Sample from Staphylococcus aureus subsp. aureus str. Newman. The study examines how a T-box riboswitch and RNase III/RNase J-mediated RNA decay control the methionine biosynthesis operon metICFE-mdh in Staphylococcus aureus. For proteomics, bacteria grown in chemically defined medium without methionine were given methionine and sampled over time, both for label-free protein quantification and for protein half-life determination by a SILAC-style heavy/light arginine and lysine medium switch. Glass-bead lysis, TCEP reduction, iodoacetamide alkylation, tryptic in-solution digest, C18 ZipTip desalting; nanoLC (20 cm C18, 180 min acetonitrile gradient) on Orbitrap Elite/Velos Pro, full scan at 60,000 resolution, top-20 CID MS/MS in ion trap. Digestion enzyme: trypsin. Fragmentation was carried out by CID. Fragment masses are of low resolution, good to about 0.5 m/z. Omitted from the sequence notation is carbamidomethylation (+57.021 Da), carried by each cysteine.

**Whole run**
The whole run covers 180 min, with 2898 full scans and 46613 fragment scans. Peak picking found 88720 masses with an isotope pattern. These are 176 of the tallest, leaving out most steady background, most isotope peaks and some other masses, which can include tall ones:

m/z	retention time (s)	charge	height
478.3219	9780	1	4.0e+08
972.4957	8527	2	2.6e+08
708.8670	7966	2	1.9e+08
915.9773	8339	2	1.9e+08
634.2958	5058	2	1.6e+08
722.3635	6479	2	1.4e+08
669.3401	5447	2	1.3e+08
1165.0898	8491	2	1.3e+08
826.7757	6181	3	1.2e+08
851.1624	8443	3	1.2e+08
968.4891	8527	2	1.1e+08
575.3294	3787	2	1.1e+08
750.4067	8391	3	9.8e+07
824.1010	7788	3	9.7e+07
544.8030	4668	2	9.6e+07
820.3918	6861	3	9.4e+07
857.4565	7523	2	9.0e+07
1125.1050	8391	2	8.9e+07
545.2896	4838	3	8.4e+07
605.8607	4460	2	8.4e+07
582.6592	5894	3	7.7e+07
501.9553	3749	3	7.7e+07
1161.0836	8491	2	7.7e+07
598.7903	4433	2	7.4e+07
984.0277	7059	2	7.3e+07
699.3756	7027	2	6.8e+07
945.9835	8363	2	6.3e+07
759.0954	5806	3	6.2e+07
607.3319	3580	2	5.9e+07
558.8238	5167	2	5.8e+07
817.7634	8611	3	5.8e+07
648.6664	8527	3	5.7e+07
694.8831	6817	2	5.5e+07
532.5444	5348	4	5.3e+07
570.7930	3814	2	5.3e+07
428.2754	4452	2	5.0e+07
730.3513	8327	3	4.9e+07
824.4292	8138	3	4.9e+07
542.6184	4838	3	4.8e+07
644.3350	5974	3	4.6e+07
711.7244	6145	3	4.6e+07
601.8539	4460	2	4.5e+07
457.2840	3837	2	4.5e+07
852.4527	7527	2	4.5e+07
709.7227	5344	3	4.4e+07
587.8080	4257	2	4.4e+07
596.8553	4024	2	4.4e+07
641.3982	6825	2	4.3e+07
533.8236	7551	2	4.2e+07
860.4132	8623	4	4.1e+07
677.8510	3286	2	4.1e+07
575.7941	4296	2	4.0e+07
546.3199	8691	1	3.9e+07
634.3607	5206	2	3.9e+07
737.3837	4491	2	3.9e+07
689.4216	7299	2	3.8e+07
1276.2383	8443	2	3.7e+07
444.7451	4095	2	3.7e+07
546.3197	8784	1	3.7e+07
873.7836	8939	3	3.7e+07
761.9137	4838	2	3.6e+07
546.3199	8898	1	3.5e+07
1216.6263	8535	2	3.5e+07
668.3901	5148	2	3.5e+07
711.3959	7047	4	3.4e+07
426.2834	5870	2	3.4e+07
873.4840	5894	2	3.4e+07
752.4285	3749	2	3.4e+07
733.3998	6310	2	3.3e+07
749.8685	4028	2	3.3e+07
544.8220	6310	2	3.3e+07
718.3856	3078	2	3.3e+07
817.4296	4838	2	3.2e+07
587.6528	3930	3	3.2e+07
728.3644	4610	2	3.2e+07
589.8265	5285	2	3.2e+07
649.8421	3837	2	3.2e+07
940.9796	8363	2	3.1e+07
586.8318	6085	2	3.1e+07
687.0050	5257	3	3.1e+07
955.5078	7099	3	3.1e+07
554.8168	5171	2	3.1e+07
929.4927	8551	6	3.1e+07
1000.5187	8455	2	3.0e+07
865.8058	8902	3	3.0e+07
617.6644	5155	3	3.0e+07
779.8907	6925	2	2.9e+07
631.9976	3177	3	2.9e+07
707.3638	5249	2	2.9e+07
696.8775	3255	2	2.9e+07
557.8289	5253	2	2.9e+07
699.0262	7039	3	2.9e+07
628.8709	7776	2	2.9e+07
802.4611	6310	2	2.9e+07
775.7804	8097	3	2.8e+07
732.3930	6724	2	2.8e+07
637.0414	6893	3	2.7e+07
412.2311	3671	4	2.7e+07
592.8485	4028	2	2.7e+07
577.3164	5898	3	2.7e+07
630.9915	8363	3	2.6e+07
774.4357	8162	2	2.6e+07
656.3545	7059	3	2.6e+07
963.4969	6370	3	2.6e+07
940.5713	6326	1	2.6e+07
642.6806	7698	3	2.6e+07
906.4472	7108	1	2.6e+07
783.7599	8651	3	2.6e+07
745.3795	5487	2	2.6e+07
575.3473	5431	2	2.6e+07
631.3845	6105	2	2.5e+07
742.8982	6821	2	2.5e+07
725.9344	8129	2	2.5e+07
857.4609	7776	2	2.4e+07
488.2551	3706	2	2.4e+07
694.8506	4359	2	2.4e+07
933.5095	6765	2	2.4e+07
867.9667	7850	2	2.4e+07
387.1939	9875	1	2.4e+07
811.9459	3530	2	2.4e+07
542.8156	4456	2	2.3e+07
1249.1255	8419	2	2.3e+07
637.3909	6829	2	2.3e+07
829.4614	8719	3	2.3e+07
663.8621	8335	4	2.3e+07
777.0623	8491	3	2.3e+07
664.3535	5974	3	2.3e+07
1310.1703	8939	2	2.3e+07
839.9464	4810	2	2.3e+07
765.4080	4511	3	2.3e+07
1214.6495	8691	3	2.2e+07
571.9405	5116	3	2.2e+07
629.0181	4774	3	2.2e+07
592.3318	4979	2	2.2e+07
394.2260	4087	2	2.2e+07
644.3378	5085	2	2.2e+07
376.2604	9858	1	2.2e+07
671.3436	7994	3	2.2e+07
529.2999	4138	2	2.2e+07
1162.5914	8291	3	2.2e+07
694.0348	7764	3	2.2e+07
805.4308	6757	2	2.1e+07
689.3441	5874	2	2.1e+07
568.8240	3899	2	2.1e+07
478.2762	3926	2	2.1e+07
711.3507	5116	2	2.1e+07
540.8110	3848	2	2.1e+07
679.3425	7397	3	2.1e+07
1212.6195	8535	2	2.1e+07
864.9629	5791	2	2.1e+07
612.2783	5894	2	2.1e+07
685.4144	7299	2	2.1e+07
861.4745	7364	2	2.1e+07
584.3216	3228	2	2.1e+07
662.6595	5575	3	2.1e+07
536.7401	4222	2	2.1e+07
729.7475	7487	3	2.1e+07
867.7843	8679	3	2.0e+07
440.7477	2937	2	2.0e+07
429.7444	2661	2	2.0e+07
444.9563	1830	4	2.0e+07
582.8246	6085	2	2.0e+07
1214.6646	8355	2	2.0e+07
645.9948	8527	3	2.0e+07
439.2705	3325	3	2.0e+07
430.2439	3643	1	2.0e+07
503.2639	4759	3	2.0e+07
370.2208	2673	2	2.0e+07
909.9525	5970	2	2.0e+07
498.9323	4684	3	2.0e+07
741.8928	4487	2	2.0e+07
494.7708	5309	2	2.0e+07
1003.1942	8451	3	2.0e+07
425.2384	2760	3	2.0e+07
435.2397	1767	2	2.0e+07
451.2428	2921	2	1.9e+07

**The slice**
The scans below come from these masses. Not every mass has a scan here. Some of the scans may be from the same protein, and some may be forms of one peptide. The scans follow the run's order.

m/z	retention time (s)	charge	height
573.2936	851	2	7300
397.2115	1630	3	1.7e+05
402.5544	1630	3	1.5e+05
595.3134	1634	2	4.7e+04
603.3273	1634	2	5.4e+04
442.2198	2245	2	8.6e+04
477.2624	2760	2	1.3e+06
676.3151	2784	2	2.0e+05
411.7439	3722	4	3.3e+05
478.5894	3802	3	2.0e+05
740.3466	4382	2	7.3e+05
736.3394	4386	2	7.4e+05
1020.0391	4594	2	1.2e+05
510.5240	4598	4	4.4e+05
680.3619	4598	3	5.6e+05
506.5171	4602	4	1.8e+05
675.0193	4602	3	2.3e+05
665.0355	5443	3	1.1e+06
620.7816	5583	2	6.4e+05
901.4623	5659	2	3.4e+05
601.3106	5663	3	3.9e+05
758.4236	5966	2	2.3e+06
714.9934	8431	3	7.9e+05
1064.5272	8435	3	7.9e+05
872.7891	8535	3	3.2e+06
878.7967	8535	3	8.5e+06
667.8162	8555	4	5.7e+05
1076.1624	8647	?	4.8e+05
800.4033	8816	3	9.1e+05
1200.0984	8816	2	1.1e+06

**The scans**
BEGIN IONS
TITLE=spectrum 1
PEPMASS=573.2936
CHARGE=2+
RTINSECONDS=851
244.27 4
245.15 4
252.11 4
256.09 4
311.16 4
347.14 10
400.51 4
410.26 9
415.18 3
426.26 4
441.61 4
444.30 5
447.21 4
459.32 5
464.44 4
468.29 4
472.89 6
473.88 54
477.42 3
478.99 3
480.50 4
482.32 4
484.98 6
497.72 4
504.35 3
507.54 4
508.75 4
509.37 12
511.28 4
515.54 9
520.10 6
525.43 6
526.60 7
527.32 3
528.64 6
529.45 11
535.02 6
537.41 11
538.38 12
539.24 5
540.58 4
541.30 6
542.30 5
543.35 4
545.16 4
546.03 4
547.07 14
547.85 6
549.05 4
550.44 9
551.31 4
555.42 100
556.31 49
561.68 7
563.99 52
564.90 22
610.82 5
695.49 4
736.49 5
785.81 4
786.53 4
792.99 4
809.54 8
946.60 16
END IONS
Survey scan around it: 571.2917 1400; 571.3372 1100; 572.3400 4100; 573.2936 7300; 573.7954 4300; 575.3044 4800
Proposed peptide: AQHNDAVGPTK[Label:13C(6)15N(2)]
Match probability: 99%
Next best: none close
Protein: NAD-specific glutamate dehydrogenase (gluD, Q99VD0)
Assigned peaks:
y2 256.09
y4 410.26
y9++ 473.88
y5 509.37
precursor-H2O++ 563.99
y7 695.49
b7 736.49
y8 809.54
y9 946.60

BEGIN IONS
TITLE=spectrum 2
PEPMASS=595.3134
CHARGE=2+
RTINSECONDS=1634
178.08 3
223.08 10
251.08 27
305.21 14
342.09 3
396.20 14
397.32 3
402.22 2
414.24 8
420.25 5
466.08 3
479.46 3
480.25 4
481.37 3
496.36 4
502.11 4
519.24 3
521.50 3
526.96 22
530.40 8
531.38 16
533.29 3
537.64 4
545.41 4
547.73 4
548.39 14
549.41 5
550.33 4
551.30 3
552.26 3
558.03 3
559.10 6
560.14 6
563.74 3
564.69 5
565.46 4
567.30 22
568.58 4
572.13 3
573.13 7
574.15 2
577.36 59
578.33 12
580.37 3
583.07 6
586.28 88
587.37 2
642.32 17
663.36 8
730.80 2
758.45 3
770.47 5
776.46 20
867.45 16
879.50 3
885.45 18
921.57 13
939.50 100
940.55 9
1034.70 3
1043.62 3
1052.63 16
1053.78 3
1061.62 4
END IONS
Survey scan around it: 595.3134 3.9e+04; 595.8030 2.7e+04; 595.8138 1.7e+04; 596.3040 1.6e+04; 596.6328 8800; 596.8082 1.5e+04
Proposed peptide: HLYLDKDTGK
Match probability: 99%
Next best: none close
Protein: Beta-ketoacyl-[acyl-carrier-protein] synthase III (fabH, A6QFJ3)
Assigned peaks:
a2 223.08
b2 251.08
y3 305.21
b3-H2O 396.20
b3-H2O iso1 397.32
y4-H2O 402.22
b3 414.24
y4 420.25
y9++ 526.96
y5-H2O 530.40
y5-NH3 531.38
y5 548.39
y5 iso1 549.41
precursor-H2O++ 586.28
b5 642.32
y6 663.36
y7-H2O 758.45
b6 770.47
y7 776.46
b7-H2O 867.45
b7 885.45
y8-H2O 921.57
y8 939.50
y8 iso1 940.55
b9 1043.62
y9 1052.63
y9 iso1 1053.78

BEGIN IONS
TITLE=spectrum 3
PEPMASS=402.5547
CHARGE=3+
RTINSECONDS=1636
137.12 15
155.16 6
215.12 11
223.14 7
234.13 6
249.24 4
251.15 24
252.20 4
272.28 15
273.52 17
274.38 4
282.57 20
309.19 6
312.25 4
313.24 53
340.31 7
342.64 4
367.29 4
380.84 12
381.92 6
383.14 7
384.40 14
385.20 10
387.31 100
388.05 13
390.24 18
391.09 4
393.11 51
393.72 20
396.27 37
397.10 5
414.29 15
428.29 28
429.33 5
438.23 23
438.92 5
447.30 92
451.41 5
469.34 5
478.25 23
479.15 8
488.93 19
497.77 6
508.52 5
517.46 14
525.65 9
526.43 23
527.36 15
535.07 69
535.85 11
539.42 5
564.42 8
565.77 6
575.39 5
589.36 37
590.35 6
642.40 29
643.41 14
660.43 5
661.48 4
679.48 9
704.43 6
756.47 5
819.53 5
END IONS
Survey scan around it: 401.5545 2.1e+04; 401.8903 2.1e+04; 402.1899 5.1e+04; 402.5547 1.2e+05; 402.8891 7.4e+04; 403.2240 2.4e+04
Compared with scan 2, this peptide measures about 16.03 Da heavier. The peaks in common include scan 2's b2, b3 and b5. Shifted by that mass, divided by the ion's charge: scan 2's y5 to 564.42, y6 to 679.48, y9++ to 535.07.
Proposed peptide: HLYLDK[Label:13C(6)15N(2)]DTGK[Label:13C(6)15N(2)]
Match probability: 99%
Next best: none close
Protein: Beta-ketoacyl-[acyl-carrier-protein] synthase III (fabH, A6QFJ3)
Assigned peaks:
y1-H2O 137.12
y1 155.16
a2 223.14
b2 251.15
y3 313.24
y6++ 340.31
b6-H2O++ 380.84
b3 414.29
y4 428.29
y4 iso1 429.33
b7++ 447.30
y8++ 478.25
b8-H2O++ 488.93
b8++ 497.77
b9-H2O++ 517.46
b9++ 526.43
y9++ 535.07
y5 564.42
b5 642.40
b5 iso1 643.41
y6 679.48

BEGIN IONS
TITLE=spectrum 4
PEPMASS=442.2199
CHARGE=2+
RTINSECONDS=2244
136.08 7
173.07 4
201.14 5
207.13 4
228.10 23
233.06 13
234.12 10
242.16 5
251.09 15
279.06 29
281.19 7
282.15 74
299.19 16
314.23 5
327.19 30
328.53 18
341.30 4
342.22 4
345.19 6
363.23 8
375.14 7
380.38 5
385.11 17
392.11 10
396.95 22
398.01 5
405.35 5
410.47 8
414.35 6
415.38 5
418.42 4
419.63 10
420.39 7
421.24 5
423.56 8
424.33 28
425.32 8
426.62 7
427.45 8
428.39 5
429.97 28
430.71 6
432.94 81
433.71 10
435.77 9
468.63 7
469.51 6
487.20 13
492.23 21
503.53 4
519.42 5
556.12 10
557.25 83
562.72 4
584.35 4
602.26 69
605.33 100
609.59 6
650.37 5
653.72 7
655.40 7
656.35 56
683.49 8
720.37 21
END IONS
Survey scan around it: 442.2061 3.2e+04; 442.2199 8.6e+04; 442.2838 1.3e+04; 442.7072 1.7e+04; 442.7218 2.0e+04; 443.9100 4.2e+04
Proposed peptide: GGIVCDPR[Label:13C(6)15N(4)]
Match probability: 99%
Next best: none close
Protein: NAD-specific glutamate dehydrogenase (gluD, Q99VD0)
Assigned peaks:
b3 228.10
y4++ 279.06
y2 282.15
a4 299.19
b4 327.19
y6++ 385.11
precursor-H2O++ 432.94
b5 487.20
y4 557.25
b6 602.26
y5 656.35

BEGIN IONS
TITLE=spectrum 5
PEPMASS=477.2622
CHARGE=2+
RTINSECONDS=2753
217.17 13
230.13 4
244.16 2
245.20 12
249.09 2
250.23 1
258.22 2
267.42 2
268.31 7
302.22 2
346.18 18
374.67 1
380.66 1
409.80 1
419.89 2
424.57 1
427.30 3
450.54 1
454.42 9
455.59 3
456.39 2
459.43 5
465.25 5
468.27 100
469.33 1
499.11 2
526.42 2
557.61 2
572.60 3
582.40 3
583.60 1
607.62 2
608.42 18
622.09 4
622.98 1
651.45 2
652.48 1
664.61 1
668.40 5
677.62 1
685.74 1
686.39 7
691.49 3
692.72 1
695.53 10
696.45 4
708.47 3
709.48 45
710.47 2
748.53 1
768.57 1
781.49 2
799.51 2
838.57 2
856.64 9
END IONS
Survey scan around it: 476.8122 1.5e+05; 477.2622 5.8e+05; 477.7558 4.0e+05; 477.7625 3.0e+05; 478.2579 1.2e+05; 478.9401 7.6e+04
Proposed peptide: PFTPNEIK[Label:13C(6)15N(2)]
Match probability: 99%
Next best: none close
Protein: Uncharacterized protein (NWMN_1102, A0A0H3KFX5)
Assigned peaks:
a2 217.17
b2 245.20
y2 268.31
b3 346.18
precursor-H2O++ 468.27
y5 608.42
b6-H2O 668.40
b6 686.39
y6-H2O 691.49
y6 709.48
y6 iso1 710.47
b7 799.51
y7-H2O 838.57
y7 856.64

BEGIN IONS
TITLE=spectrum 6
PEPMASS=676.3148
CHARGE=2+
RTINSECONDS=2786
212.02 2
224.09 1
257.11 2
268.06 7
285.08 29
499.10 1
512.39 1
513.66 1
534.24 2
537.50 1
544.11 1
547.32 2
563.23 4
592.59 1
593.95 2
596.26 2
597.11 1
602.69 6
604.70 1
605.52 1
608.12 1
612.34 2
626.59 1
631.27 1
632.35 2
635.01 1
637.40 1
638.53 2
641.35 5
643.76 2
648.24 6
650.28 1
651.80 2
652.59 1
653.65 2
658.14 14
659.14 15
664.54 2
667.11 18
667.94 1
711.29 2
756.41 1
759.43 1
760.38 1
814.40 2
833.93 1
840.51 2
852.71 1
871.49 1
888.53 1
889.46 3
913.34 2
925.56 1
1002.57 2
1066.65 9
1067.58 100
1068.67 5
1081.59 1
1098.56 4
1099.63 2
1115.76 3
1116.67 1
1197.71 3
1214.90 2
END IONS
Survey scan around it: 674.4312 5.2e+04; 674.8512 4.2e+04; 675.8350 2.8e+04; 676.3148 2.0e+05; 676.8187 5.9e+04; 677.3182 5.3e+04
Proposed peptide: FHPDVDEEEVK[Label:13C(6)15N(2)]
Match probability: 99%
Next best: none close
Protein: NAD-specific glutamate dehydrogenase (gluD, Q99VD0)
Assigned peaks:
b2 285.08
y9++ 534.24
y10++ 602.69
y5 641.35
precursor-H2O++ 667.11
b6 711.29
y9 1067.58
y9 iso1 1068.67
b9 1098.56
b9 iso1 1099.63
b10 1197.71

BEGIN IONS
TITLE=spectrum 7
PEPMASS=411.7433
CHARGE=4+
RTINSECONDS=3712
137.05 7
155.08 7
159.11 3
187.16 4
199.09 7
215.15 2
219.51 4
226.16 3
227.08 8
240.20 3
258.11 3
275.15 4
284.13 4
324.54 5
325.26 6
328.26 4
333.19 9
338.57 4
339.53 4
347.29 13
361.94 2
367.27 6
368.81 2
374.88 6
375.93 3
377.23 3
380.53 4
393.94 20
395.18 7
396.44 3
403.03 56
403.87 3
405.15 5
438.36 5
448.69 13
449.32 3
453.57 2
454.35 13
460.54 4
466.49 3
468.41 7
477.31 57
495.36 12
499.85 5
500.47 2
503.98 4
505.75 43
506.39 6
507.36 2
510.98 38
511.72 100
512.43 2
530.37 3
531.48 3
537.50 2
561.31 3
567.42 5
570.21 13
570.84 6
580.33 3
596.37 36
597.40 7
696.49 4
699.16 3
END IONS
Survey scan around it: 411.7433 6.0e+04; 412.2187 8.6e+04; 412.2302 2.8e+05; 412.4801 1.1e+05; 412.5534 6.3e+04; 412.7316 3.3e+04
Proposed peptide: not identified

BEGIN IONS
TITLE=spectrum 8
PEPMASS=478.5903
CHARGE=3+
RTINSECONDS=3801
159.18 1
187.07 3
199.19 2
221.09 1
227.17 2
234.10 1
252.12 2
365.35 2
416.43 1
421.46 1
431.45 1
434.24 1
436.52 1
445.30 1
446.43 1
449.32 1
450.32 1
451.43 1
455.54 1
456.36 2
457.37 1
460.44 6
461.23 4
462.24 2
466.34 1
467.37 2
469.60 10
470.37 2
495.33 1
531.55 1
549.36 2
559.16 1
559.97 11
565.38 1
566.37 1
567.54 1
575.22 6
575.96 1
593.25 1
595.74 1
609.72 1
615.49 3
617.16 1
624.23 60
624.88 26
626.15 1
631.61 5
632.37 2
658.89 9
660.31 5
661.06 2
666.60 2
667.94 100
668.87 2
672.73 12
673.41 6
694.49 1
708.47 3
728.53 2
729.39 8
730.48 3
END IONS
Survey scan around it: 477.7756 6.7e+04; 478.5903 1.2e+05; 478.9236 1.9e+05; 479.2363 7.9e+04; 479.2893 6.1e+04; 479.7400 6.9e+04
Proposed peptide: VSEYNFYR[Label:13C(6)15N(4)]PLK[Label:13C(6)15N(2)]
Match probability: 99%
Next best: none close
Protein: Secretory antigen SsaA homolog (NWMN_2443, A0A0H3KAL3)
Assigned peaks:
b2 187.07
y7-H2O++ or y7-NH3++ 469.60
y8++ 559.97
y9-H2O++ 615.49
y9++ 624.23
y10-H2O++ 658.89
y10++ 667.94

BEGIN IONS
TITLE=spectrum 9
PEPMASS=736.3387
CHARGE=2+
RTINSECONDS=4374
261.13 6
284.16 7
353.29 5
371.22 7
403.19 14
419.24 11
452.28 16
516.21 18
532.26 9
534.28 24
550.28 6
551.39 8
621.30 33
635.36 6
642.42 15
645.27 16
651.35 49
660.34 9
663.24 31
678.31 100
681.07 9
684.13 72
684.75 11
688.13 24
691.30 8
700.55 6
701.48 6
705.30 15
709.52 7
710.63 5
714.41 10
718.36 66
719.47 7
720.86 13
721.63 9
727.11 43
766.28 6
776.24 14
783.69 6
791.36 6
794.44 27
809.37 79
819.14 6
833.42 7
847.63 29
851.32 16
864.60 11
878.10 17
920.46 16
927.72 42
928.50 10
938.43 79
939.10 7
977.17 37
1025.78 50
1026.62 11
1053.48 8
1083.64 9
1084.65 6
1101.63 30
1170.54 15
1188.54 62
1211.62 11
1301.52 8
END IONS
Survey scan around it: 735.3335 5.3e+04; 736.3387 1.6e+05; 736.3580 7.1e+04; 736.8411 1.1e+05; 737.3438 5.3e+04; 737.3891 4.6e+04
Proposed peptide: GIISYEMGSDGTGGK
Match probability: 99%
Next best: none close
Protein: Beta-ketoacyl-[acyl-carrier-protein] synthase III (fabH, A6QFJ3)
Assigned peaks:
y3 261.13
b3 284.16
b4-H2O 353.29
b4 371.22
y5 419.24
y6-H2O or b5-H2O 516.21
y6 or b5 534.28
y11++ 551.39
y7 621.30
a6 635.36
y13-H2O++ 642.42
b6-H2O 645.27
y13++ 651.35
y8-H2O 660.34
b6 663.24
y8 678.31
precursor-H2O++ 727.11
y9-H2O 791.36
b7 794.44
y9 809.37
b8-H2O 833.42
b8 851.32
b9-H2O 920.46
y10 938.43
b10 1053.48
y12-H2O 1170.54
y12 1188.54
b12 1211.62
y13 1301.52

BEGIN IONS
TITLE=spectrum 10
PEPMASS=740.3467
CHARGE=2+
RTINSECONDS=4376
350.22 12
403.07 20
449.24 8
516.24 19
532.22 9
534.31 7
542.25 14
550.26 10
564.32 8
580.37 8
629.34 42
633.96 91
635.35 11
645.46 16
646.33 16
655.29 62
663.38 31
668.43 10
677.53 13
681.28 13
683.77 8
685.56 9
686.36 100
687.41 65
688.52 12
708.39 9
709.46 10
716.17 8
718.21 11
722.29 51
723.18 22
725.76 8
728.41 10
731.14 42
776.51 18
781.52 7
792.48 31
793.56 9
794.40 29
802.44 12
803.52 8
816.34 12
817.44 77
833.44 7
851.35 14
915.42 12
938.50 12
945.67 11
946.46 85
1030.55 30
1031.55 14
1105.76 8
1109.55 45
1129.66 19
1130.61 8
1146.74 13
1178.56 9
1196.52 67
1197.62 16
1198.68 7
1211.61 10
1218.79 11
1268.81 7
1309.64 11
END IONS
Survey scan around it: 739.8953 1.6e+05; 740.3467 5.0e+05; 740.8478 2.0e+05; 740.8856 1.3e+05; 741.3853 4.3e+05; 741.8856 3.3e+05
Compared with scan 9, this peptide measures about 8.02 Da heavier. The peaks in common include that scan's b6, b7, b8 and b12. Moved by the same mass: scan 9's y7 to 629.34, y8 to 686.36, y9 to 817.44, y10 to 946.46, y12 to 1196.52.
Proposed peptide: GIISYEMGSDGTGGK[Label:13C(6)15N(2)]
Match probability: 99%
Next best: none close
Protein: Beta-ketoacyl-[acyl-carrier-protein] synthase III (fabH, A6QFJ3)
Assigned peaks:
b5-H2O 516.24
b5 534.31
y6 542.25
y7 629.34
a6 635.35
b6-H2O 645.46
y13++ 655.29
b6 663.38
y8 686.36
precursor-H2O++ 731.14
b7 794.40
y9 817.44
b8-H2O 833.44
b8 851.35
b9 938.50
y10 946.46
y11 1109.55
y12-H2O 1178.56
y12 1196.52
y12 iso1 1197.62
b12 1211.61
y13 1309.64

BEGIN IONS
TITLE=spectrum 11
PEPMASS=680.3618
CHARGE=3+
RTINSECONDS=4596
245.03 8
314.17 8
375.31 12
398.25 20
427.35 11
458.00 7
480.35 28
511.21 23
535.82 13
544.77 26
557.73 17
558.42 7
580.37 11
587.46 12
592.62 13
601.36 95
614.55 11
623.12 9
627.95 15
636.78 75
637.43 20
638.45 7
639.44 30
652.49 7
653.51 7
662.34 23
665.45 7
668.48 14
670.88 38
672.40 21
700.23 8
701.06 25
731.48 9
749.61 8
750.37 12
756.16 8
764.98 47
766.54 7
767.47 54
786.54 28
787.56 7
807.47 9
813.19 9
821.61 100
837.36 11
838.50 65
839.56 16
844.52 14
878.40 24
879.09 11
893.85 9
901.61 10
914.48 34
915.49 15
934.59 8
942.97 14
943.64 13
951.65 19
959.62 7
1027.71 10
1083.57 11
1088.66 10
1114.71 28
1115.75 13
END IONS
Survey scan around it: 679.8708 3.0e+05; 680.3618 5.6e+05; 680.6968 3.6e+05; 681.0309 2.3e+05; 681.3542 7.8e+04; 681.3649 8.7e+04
Proposed peptide: TK[Label:13C(6)15N(2)]HNLEIDELAQQLNEK[Label:13C(6)15N(2)]
Match probability: 99%
Next best: none close
Protein: Uncharacterized protein (NWMN_0365, A0A0H3K6X7)
Assigned peaks:
b3 375.31
y3 398.25
b8++ 480.35
y4 511.21
b9-H2O++ 535.82
b9++ 544.77
b10++ 601.36
b11-H2O++ 627.95
b11++ 636.78
y5 639.44
b12++ 701.06
b6 731.48
b13-H2O++ 756.16
b13++ 764.98
y6 767.47
b14++ 821.61
y7 838.50
y7 iso1 839.56
b7 844.52
b15++ 878.40
y15++ 901.61
b16++ 942.97
y8 951.65
b8 959.62
b9 1088.66

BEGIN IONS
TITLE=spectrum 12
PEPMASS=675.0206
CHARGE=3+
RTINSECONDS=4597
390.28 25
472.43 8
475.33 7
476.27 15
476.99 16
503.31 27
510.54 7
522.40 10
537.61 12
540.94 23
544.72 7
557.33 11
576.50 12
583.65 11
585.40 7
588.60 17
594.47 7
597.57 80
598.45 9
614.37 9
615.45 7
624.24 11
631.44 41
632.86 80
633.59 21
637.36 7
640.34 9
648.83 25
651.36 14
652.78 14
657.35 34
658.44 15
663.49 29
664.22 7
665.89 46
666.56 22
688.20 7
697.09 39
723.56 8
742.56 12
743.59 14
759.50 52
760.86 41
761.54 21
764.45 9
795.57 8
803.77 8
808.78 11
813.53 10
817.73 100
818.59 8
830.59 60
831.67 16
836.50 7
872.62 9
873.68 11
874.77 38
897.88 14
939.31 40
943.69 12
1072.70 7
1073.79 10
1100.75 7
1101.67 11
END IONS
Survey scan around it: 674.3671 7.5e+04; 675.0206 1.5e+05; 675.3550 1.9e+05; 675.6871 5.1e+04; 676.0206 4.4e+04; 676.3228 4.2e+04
Proposed peptide: TKHNLEIDELAQQLNEK
Match probability: 99%
Next best: none close
Protein: Uncharacterized protein (NWMN_0365, A0A0H3K6X7)
Assigned peaks:
y3 390.28
y8++ 472.43
b8++ 476.27
y4 503.31
b9++ 540.94
b5-H2O 576.50
y10-H2O++ 585.40
b10-H2O++ 588.60
b10++ 597.57
y5-NH3 614.37
y5 631.44
b11++ 632.86
b12++ 697.09
b6 723.56
y6 759.50
b13++ 760.86
y7-NH3 813.53
b14++ 817.73
y7 830.59
y7 iso1 831.67
b7 836.50
b15++ 874.77
y15++ 897.88
b16++ 939.31
y8 943.69
y9 1072.70

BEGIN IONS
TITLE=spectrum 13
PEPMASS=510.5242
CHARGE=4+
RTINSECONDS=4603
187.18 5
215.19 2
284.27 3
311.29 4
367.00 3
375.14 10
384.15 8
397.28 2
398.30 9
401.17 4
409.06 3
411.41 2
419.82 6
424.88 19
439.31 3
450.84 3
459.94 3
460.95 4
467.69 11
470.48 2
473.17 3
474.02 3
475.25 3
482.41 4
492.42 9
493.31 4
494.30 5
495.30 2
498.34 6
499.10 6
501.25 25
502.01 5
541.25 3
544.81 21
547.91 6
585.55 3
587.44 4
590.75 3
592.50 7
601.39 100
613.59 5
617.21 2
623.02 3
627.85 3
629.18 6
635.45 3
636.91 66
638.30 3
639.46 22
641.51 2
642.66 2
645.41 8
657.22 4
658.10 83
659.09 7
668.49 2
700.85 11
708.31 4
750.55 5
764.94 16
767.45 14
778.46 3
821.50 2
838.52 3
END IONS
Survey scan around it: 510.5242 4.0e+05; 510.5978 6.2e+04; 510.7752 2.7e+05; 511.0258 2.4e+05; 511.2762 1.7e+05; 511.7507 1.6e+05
Same neutral mass as scan 11, at another charge and at about the same time. Shared peaks include scan 11's b10++, b11++, b12++, b13++, y3, y5, y6 and y7.
Proposed peptide: TK[Label:13C(6)15N(2)]HNLEIDELAQQLNEK[Label:13C(6)15N(2)]
Match probability: 99%
Next best: none close
Protein: Uncharacterized protein (NWMN_0365, A0A0H3K6X7)
Assigned peaks:
y2 284.27
b3 375.14
y6++ 384.15
y3 398.30
b9++ 544.81
b10++ 601.39
b11++ 636.91
y5 639.46
b12++ 700.85
b13++ 764.94
y6 767.45
y7 838.52

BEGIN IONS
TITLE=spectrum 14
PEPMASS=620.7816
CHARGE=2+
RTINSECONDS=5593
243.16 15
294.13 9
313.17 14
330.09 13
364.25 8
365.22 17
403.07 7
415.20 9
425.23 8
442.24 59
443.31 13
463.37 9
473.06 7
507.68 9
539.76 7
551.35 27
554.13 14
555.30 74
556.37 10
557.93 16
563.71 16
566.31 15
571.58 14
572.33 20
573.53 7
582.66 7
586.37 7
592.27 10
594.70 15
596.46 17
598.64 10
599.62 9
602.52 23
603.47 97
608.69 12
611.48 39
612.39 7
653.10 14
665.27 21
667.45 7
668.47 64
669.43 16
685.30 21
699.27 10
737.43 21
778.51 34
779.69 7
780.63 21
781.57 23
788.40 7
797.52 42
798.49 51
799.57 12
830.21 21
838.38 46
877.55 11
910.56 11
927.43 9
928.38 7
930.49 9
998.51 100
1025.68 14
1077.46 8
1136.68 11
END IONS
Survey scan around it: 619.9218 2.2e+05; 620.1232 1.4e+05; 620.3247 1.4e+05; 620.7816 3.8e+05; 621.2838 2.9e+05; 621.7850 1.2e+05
Proposed peptide: NQCTWWAFK
Match probability: 99%
Next best: none close
Protein: Secretory antigen SsaA homolog (NWMN_2443, A0A0H3KAL3)
Assigned peaks:
b2 243.16
y2 294.13
y3 365.22
b3 403.07
y4 551.35
precursor-H2O++ 611.48
y5 737.43
y6 838.38
b7-NH3 930.49
y7 998.51
b8-NH3 1077.46

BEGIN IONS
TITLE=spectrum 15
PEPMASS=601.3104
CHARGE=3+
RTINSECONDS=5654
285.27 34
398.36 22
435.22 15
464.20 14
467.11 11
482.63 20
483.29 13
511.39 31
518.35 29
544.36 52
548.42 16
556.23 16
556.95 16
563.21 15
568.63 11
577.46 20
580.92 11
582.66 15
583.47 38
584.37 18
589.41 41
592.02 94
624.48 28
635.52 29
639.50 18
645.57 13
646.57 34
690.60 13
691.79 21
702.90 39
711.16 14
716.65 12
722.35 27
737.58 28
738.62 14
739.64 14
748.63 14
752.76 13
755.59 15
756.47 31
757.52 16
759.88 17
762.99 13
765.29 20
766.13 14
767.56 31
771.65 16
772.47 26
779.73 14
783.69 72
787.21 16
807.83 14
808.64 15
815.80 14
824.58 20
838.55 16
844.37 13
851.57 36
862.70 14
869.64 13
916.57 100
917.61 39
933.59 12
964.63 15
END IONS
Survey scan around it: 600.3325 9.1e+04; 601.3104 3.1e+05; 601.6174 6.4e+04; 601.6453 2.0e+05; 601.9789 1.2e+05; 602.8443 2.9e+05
Against scan 11, this peptide measures about 237.15 Da lighter. Shared peaks include that scan's y3, y4, y5, y6 and y7. Moved by the same mass, divided by the ion's charge: scan 11's b9 to 851.57 (b7 here), b11++ to 518.35 (b9++ here), b12++ to 582.66 (b10++ here), b13++ to 646.57 (b11++ here), b14++ to 702.90 (b12++ here).
Proposed peptide: HNLEIDELAQQLNEK[Label:13C(6)15N(2)]
Match probability: 99%
Next best: none close
Protein: Uncharacterized protein (NWMN_0365, A0A0H3K6X7)
Assigned peaks:
y3 398.36
y4 511.39
b9++ 518.35
b10++ 582.66
b5-H2O or y10-H2O++ 589.41
y5 639.50
b11++ 646.57
b12++ 702.90
y6 767.56
y7 838.55
b7 851.57
b8 964.63

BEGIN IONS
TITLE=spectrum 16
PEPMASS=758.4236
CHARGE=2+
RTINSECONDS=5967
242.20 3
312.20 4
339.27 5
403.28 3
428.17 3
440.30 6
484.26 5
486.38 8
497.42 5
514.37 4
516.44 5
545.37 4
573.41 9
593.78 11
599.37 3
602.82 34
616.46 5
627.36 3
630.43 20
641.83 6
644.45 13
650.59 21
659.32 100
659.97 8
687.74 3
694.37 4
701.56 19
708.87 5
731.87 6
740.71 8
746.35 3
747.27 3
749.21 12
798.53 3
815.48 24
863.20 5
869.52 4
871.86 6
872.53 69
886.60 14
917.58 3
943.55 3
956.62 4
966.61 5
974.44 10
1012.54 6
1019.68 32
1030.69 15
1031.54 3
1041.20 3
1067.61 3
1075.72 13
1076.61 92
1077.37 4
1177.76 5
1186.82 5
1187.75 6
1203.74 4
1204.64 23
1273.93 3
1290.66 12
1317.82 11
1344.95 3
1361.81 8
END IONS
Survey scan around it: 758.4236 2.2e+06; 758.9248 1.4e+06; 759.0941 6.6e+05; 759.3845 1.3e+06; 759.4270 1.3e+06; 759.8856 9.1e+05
Proposed peptide: VVIQGFGNAGSFLAK[Label:13C(6)15N(2)]
Match probability: 99%
Next best: none close
Protein: NAD-specific glutamate dehydrogenase (gluD, Q99VD0)
Assigned peaks:
b3 312.20
y3 339.27
b4 440.30
y4 486.38
b5 497.42
y5 573.41
y12-H2O++ 593.78
y12++ 602.82
a6 616.46
b6-NH3 627.36
y6 630.43
b6 644.45
y13-H2O++ 650.59
y13++ 659.32
y7 701.56
precursor-H2O++ 749.21
y8 or b8 815.48
b9-NH3 869.52
y9 872.53
b9 886.60
b10 943.55
b11-H2O 1012.54
y10 1019.68
b11 1030.69
b11 iso1 1031.54
y11 1076.61
b12 1177.76
y12-NH3 1187.75
y12 1204.64
b13 1290.66
y13 1317.82
b14 1361.81

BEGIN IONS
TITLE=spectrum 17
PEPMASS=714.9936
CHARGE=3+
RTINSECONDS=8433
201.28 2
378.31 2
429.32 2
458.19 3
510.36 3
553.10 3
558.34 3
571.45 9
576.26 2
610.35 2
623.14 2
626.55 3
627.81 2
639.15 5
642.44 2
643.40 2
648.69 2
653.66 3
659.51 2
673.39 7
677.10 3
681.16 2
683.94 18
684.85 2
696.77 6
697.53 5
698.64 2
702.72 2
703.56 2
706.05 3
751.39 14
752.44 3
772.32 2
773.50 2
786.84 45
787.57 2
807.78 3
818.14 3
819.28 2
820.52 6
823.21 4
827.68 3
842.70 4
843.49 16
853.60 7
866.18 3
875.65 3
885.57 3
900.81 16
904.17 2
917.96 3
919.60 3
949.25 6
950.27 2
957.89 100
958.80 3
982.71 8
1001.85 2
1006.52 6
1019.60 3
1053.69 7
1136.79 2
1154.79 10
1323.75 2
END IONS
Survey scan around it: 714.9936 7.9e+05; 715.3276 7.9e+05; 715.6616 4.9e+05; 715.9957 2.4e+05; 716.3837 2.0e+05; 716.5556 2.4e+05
Proposed peptide: DINDIAMDLK[Label:13C(6)15N(2)]DAFDENCK[Label:13C(6)15N(2)]
Match probability: 99%
Next best: none close
Protein: Bacilliredoxin SAV1428 (SAV1428, Q99U60)
Assigned peaks:
y3 429.32
b4 458.19
y4 558.34
b5 571.45
b6 642.44
y5 673.39
y12++ 751.39
y13++ 786.84
y6 820.52
y14++ 843.49
y15++ 900.81
y16++ 957.89
y8 1006.52
b12 1323.75

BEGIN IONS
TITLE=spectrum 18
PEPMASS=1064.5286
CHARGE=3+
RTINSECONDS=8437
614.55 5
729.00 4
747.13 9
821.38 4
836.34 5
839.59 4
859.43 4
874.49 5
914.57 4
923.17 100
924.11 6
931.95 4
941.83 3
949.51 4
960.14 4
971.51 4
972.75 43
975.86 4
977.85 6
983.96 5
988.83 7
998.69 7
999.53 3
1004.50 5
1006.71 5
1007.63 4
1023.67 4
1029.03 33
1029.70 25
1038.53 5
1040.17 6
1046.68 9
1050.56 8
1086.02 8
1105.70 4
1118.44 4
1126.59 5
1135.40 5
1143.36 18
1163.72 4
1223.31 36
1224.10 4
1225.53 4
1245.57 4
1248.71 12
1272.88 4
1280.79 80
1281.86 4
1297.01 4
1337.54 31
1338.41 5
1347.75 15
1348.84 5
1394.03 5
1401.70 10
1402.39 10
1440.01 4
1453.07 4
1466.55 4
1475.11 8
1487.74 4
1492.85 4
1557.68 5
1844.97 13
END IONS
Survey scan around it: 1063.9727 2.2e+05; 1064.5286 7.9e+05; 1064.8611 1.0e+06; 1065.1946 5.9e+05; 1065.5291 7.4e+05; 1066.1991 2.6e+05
Proposed peptide: ELFELDCDILVPAAISNQITEDNAHDIK[Label:13C(6)15N(2)]
Match probability: 99%
Next best: none close
Protein: NAD-specific glutamate dehydrogenase (gluD, Q99VD0)
Assigned peaks:
y13++ 747.13
y16++ 874.49
y17++ 923.17
y8 949.51
y18++ 972.75
b8-H2O 1004.50
y19++ 1029.03
y9 1050.56
y20++ 1086.02
b9 1135.40
y21++ 1143.36
y10 1163.72
y22++ 1223.31
b10 1248.71
y23++ 1280.79
y24++ 1337.54
b11 1347.75
b11 iso1 1348.84
y25++ 1401.70
y26++ 1475.11
y13 1492.85
y17 1844.97

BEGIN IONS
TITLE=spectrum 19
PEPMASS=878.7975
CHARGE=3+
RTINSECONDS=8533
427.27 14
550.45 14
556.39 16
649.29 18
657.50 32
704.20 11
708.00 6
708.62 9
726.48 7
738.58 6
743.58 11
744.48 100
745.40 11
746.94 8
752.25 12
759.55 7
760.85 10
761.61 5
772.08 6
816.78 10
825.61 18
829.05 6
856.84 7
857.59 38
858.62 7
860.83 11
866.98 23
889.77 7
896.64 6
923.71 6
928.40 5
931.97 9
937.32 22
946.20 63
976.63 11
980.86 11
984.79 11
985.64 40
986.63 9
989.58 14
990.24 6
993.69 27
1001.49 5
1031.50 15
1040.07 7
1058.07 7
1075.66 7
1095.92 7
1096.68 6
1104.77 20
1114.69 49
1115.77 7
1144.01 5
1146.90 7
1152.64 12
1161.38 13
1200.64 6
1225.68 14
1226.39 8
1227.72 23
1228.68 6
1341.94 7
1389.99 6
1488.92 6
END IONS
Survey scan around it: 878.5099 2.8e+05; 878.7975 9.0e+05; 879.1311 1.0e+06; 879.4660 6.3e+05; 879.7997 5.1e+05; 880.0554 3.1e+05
Proposed peptide: VK[Label:13C(6)15N(2)]NGLEPTEVANFLEQLSTEIER[Label:13C(6)15N(4)]
Match probability: 99%
Next best: none close
Protein: Uncharacterized protein (NWMN_1102, A0A0H3KFX5)
Assigned peaks:
y3 427.27
y4 556.39
y5 657.50
y6-H2O 726.48
y6 744.48
y6 iso1 745.40
b14-H2O++ 752.25
b14++ 760.85
b15++ 825.61
y7 857.59
y7 iso1 858.62
b16++ 889.77
b17-H2O++ 937.32
b17++ 946.20
b9 976.63
b18-H2O++ 980.86
y17-H2O++ 984.79
y8 985.64
y8 iso1 986.63
b18++ 989.58
y17++ 993.69
b19++ 1040.07
y18++ 1058.07
b10 1075.66
b20++ 1104.77
y9 1114.69
y9 iso1 1115.77
b21++ 1161.38
b22++ 1225.68
y10 1227.72
y10 iso1 1228.68
y12 1488.92

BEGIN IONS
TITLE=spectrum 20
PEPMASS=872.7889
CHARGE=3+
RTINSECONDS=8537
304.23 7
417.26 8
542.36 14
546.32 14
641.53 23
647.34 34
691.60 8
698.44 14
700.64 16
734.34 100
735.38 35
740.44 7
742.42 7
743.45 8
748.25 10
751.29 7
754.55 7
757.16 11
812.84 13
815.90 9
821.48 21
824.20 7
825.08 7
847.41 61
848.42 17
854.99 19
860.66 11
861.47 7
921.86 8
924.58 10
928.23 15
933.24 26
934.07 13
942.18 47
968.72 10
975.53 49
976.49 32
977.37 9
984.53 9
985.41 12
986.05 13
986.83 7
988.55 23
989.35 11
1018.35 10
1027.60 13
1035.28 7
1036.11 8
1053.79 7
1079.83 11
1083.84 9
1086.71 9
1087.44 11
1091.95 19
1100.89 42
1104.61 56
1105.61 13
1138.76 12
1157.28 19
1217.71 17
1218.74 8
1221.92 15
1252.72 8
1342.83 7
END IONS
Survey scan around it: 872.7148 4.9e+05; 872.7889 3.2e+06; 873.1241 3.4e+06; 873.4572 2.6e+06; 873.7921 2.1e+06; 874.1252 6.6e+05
Proposed peptide: VKNGLEPTEVANFLEQLSTEIER
Match probability: 99%
Next best: none close
Protein: Uncharacterized protein (NWMN_1102, A0A0H3KFX5)
Assigned peaks:
y2 304.23
y3 417.26
y4 546.32
y5 647.34
b13-H2O++ 691.60
b13++ 700.64
y6 734.34
y6 iso1 735.38
b14++ 757.16
y14-H2O++ 815.90
b15++ or b8-H2O 821.48
y14++ 825.08
y7 847.41
y7 iso1 848.42
b17-H2O++ 933.24
b17++ 942.18
y8 975.53
y8 iso1 976.49
b18++ 985.41
y17++ 988.55
b19++ 1036.11
b20++ 1100.89
y9 1104.61
y9 iso1 1105.61
b21++ 1157.28
y10 1217.71
y10 iso1 1218.74
b22++ 1221.92
b12 1252.72

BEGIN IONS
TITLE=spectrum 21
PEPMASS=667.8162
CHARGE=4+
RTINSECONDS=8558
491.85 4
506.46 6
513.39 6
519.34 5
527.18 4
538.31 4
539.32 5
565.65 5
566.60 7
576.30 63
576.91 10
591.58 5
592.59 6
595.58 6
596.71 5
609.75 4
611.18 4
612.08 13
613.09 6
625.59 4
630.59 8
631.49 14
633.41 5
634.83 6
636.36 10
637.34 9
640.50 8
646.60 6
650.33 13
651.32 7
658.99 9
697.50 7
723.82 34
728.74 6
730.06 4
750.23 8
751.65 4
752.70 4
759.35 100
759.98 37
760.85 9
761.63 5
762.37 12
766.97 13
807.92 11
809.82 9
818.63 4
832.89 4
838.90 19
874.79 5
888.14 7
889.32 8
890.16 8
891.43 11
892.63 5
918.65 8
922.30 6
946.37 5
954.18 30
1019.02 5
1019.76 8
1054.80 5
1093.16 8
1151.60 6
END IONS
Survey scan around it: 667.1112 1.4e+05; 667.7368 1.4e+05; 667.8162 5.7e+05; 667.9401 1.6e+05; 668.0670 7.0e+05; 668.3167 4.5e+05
Proposed peptide: FK[Label:13C(6)15N(2)]DAMHLADFFDAPYEMFLESK[Label:13C(6)15N(2)]
Match probability: 99%
Next best: none close
Protein: Uncharacterized protein (NWMN_0365, A0A0H3K6X7)
Assigned peaks:
y9++ 576.30
y10++ 612.08
y5 631.49
b16+++ 636.36
b12++ 723.82
b13++ 759.35
y6 762.37
b19+++ 766.97
b20+++ 809.82
b21+++ 838.90
b15++ 889.32
y7 891.43
y7 iso1 892.63
b16++ 954.18
b17++ 1019.76
b18++ 1093.16
y9 1151.60

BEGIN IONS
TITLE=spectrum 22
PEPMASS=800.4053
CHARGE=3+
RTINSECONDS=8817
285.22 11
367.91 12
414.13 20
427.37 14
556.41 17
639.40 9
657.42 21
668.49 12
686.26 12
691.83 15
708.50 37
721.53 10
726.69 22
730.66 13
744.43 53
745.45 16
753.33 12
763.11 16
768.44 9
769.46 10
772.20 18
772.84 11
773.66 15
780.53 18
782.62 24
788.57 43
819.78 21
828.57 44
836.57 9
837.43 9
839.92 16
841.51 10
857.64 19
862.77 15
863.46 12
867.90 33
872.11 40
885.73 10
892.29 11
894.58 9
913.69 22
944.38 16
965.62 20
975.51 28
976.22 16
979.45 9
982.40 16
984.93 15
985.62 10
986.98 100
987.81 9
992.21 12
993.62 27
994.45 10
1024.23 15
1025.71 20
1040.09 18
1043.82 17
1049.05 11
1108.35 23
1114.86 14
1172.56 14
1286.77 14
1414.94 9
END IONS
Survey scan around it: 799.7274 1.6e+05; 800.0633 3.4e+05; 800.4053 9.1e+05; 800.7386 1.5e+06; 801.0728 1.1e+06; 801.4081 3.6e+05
Compared with scan 19, this peptide measures about 235.18 Da lighter. The peaks in common include scan 19's y3, y4, y5, y6, y7, y8 and y17++. Shifted by that mass, divided by the ion's charge: scan 19's b17++ to 828.57 (b15++ here), b18++ to 872.11 (b16++ here), b20++ to 986.98 (b18++ here), b21++ to 1043.82 (b19++ here), b22++ to 1108.35 (b20++ here).
Proposed peptide: NGLEPTEVANFLEQLSTEIER[Label:13C(6)15N(4)]
Match probability: 99%
Next best: none close
Protein: Uncharacterized protein (NWMN_1102, A0A0H3KFX5)
Assigned peaks:
b3 285.22
b4 414.13
y3 427.37
y4 556.41
y5-H2O 639.40
y5 657.42
y6 744.43
y6 iso1 745.45
b14-H2O++ 763.11
y13++ 780.53
b15++ 828.57
y7 857.64
b16++ 872.11
y15++ or b9-NH3 894.58
b17-H2O++ 913.69
y8 985.62
b18++ 986.98
y17++ 993.62
b10 1025.71
b19++ 1043.82
b20++ 1108.35
y19++ or y9 1114.86
b11 1172.56
b13 1414.94

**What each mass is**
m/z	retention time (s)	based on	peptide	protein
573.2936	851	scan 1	AQHNDAVGPTK[Label:13C(6)15N(2)]	gluD
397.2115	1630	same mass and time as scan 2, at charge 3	HLYLDKDTGK	fabH
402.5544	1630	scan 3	HLYLDK[Label:13C(6)15N(2)]DTGK[Label:13C(6)15N(2)]	fabH
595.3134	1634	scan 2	HLYLDKDTGK	fabH
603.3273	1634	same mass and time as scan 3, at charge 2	HLYLDK[Label:13C(6)15N(2)]DTGK[Label:13C(6)15N(2)]	fabH
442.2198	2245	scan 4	GGIVCDPR[Label:13C(6)15N(4)]	gluD
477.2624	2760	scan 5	PFTPNEIK[Label:13C(6)15N(2)]	Uncharacterized protein (A0A0H3KFX5)
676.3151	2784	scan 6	FHPDVDEEEVK[Label:13C(6)15N(2)]	gluD
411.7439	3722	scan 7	unknown	-
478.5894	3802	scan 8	VSEYNFYR[Label:13C(6)15N(4)]PLK[Label:13C(6)15N(2)]	Secretory antigen SsaA homolog (A0A0H3KAL3)
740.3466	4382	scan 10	GIISYEMGSDGTGGK[Label:13C(6)15N(2)]	fabH
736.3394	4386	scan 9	GIISYEMGSDGTGGK	fabH
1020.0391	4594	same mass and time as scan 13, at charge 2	TK[Label:13C(6)15N(2)]HNLEIDELAQQLNEK[Label:13C(6)15N(2)]	Uncharacterized protein (A0A0H3K6X7)
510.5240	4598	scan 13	TK[Label:13C(6)15N(2)]HNLEIDELAQQLNEK[Label:13C(6)15N(2)]	Uncharacterized protein (A0A0H3K6X7)
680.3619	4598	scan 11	TK[Label:13C(6)15N(2)]HNLEIDELAQQLNEK[Label:13C(6)15N(2)]	Uncharacterized protein (A0A0H3K6X7)
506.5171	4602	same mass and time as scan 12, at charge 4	TKHNLEIDELAQQLNEK	Uncharacterized protein (A0A0H3K6X7)
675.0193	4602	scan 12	TKHNLEIDELAQQLNEK	Uncharacterized protein (A0A0H3K6X7)
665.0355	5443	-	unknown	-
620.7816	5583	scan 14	NQCTWWAFK	Secretory antigen SsaA homolog (A0A0H3KAL3)
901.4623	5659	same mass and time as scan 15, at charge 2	HNLEIDELAQQLNEK[Label:13C(6)15N(2)]	Uncharacterized protein (A0A0H3K6X7)
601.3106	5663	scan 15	HNLEIDELAQQLNEK[Label:13C(6)15N(2)]	Uncharacterized protein (A0A0H3K6X7)
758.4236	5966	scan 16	VVIQGFGNAGSFLAK[Label:13C(6)15N(2)]	gluD
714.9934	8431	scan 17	DINDIAMDLK[Label:13C(6)15N(2)]DAFDENCK[Label:13C(6)15N(2)]	SAV1428
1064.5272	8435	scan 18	ELFELDCDILVPAAISNQITEDNAHDIK[Label:13C(6)15N(2)]	gluD
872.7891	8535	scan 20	VKNGLEPTEVANFLEQLSTEIER	Uncharacterized protein (A0A0H3KFX5)
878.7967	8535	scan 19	VK[Label:13C(6)15N(2)]NGLEPTEVANFLEQLSTEIER[Label:13C(6)15N(4)]	Uncharacterized protein (A0A0H3KFX5)
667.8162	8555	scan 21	FK[Label:13C(6)15N(2)]DAMHLADFFDAPYEMFLESK[Label:13C(6)15N(2)]	Uncharacterized protein (A0A0H3K6X7)
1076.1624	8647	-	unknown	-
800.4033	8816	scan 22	NGLEPTEVANFLEQLSTEIER[Label:13C(6)15N(4)]	Uncharacterized protein (A0A0H3KFX5)
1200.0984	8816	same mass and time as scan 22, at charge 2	NGLEPTEVANFLEQLSTEIER[Label:13C(6)15N(4)]	Uncharacterized protein (A0A0H3KFX5)

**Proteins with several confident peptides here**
- Scans 1, 4, 6, 16 and 18: 5 peptides of NAD-specific glutamate dehydrogenase (gluD, Q99VD0). These scans cover residues 60-70, 75-85, 107-114, 214-228 and 280-307 of its 414 residues.
- Scans 2, 3, 9 and 10: 2 peptides of Beta-ketoacyl-[acyl-carrier-protein] synthase III (fabH, A6QFJ3). These scans cover residues 174-198 of its 313 residues.
- Scans 5, 19, 20 and 22: 3 peptides of Uncharacterized protein (NWMN_1102, A0A0H3KFX5). These scans cover residues 2-9 and 16-38 of its 205 residues.
- Scans 8 and 14: 2 peptides of Secretory antigen SsaA homolog (NWMN_2443, A0A0H3KAL3). These scans cover residues 43-51 and 115-125 of its 143 residues.
- Scans 11, 12, 13, 15 and 21: 3 peptides of Uncharacterized protein (NWMN_0365, A0A0H3K6X7). These scans cover residues 11-27 and 49-70 of its 87 residues.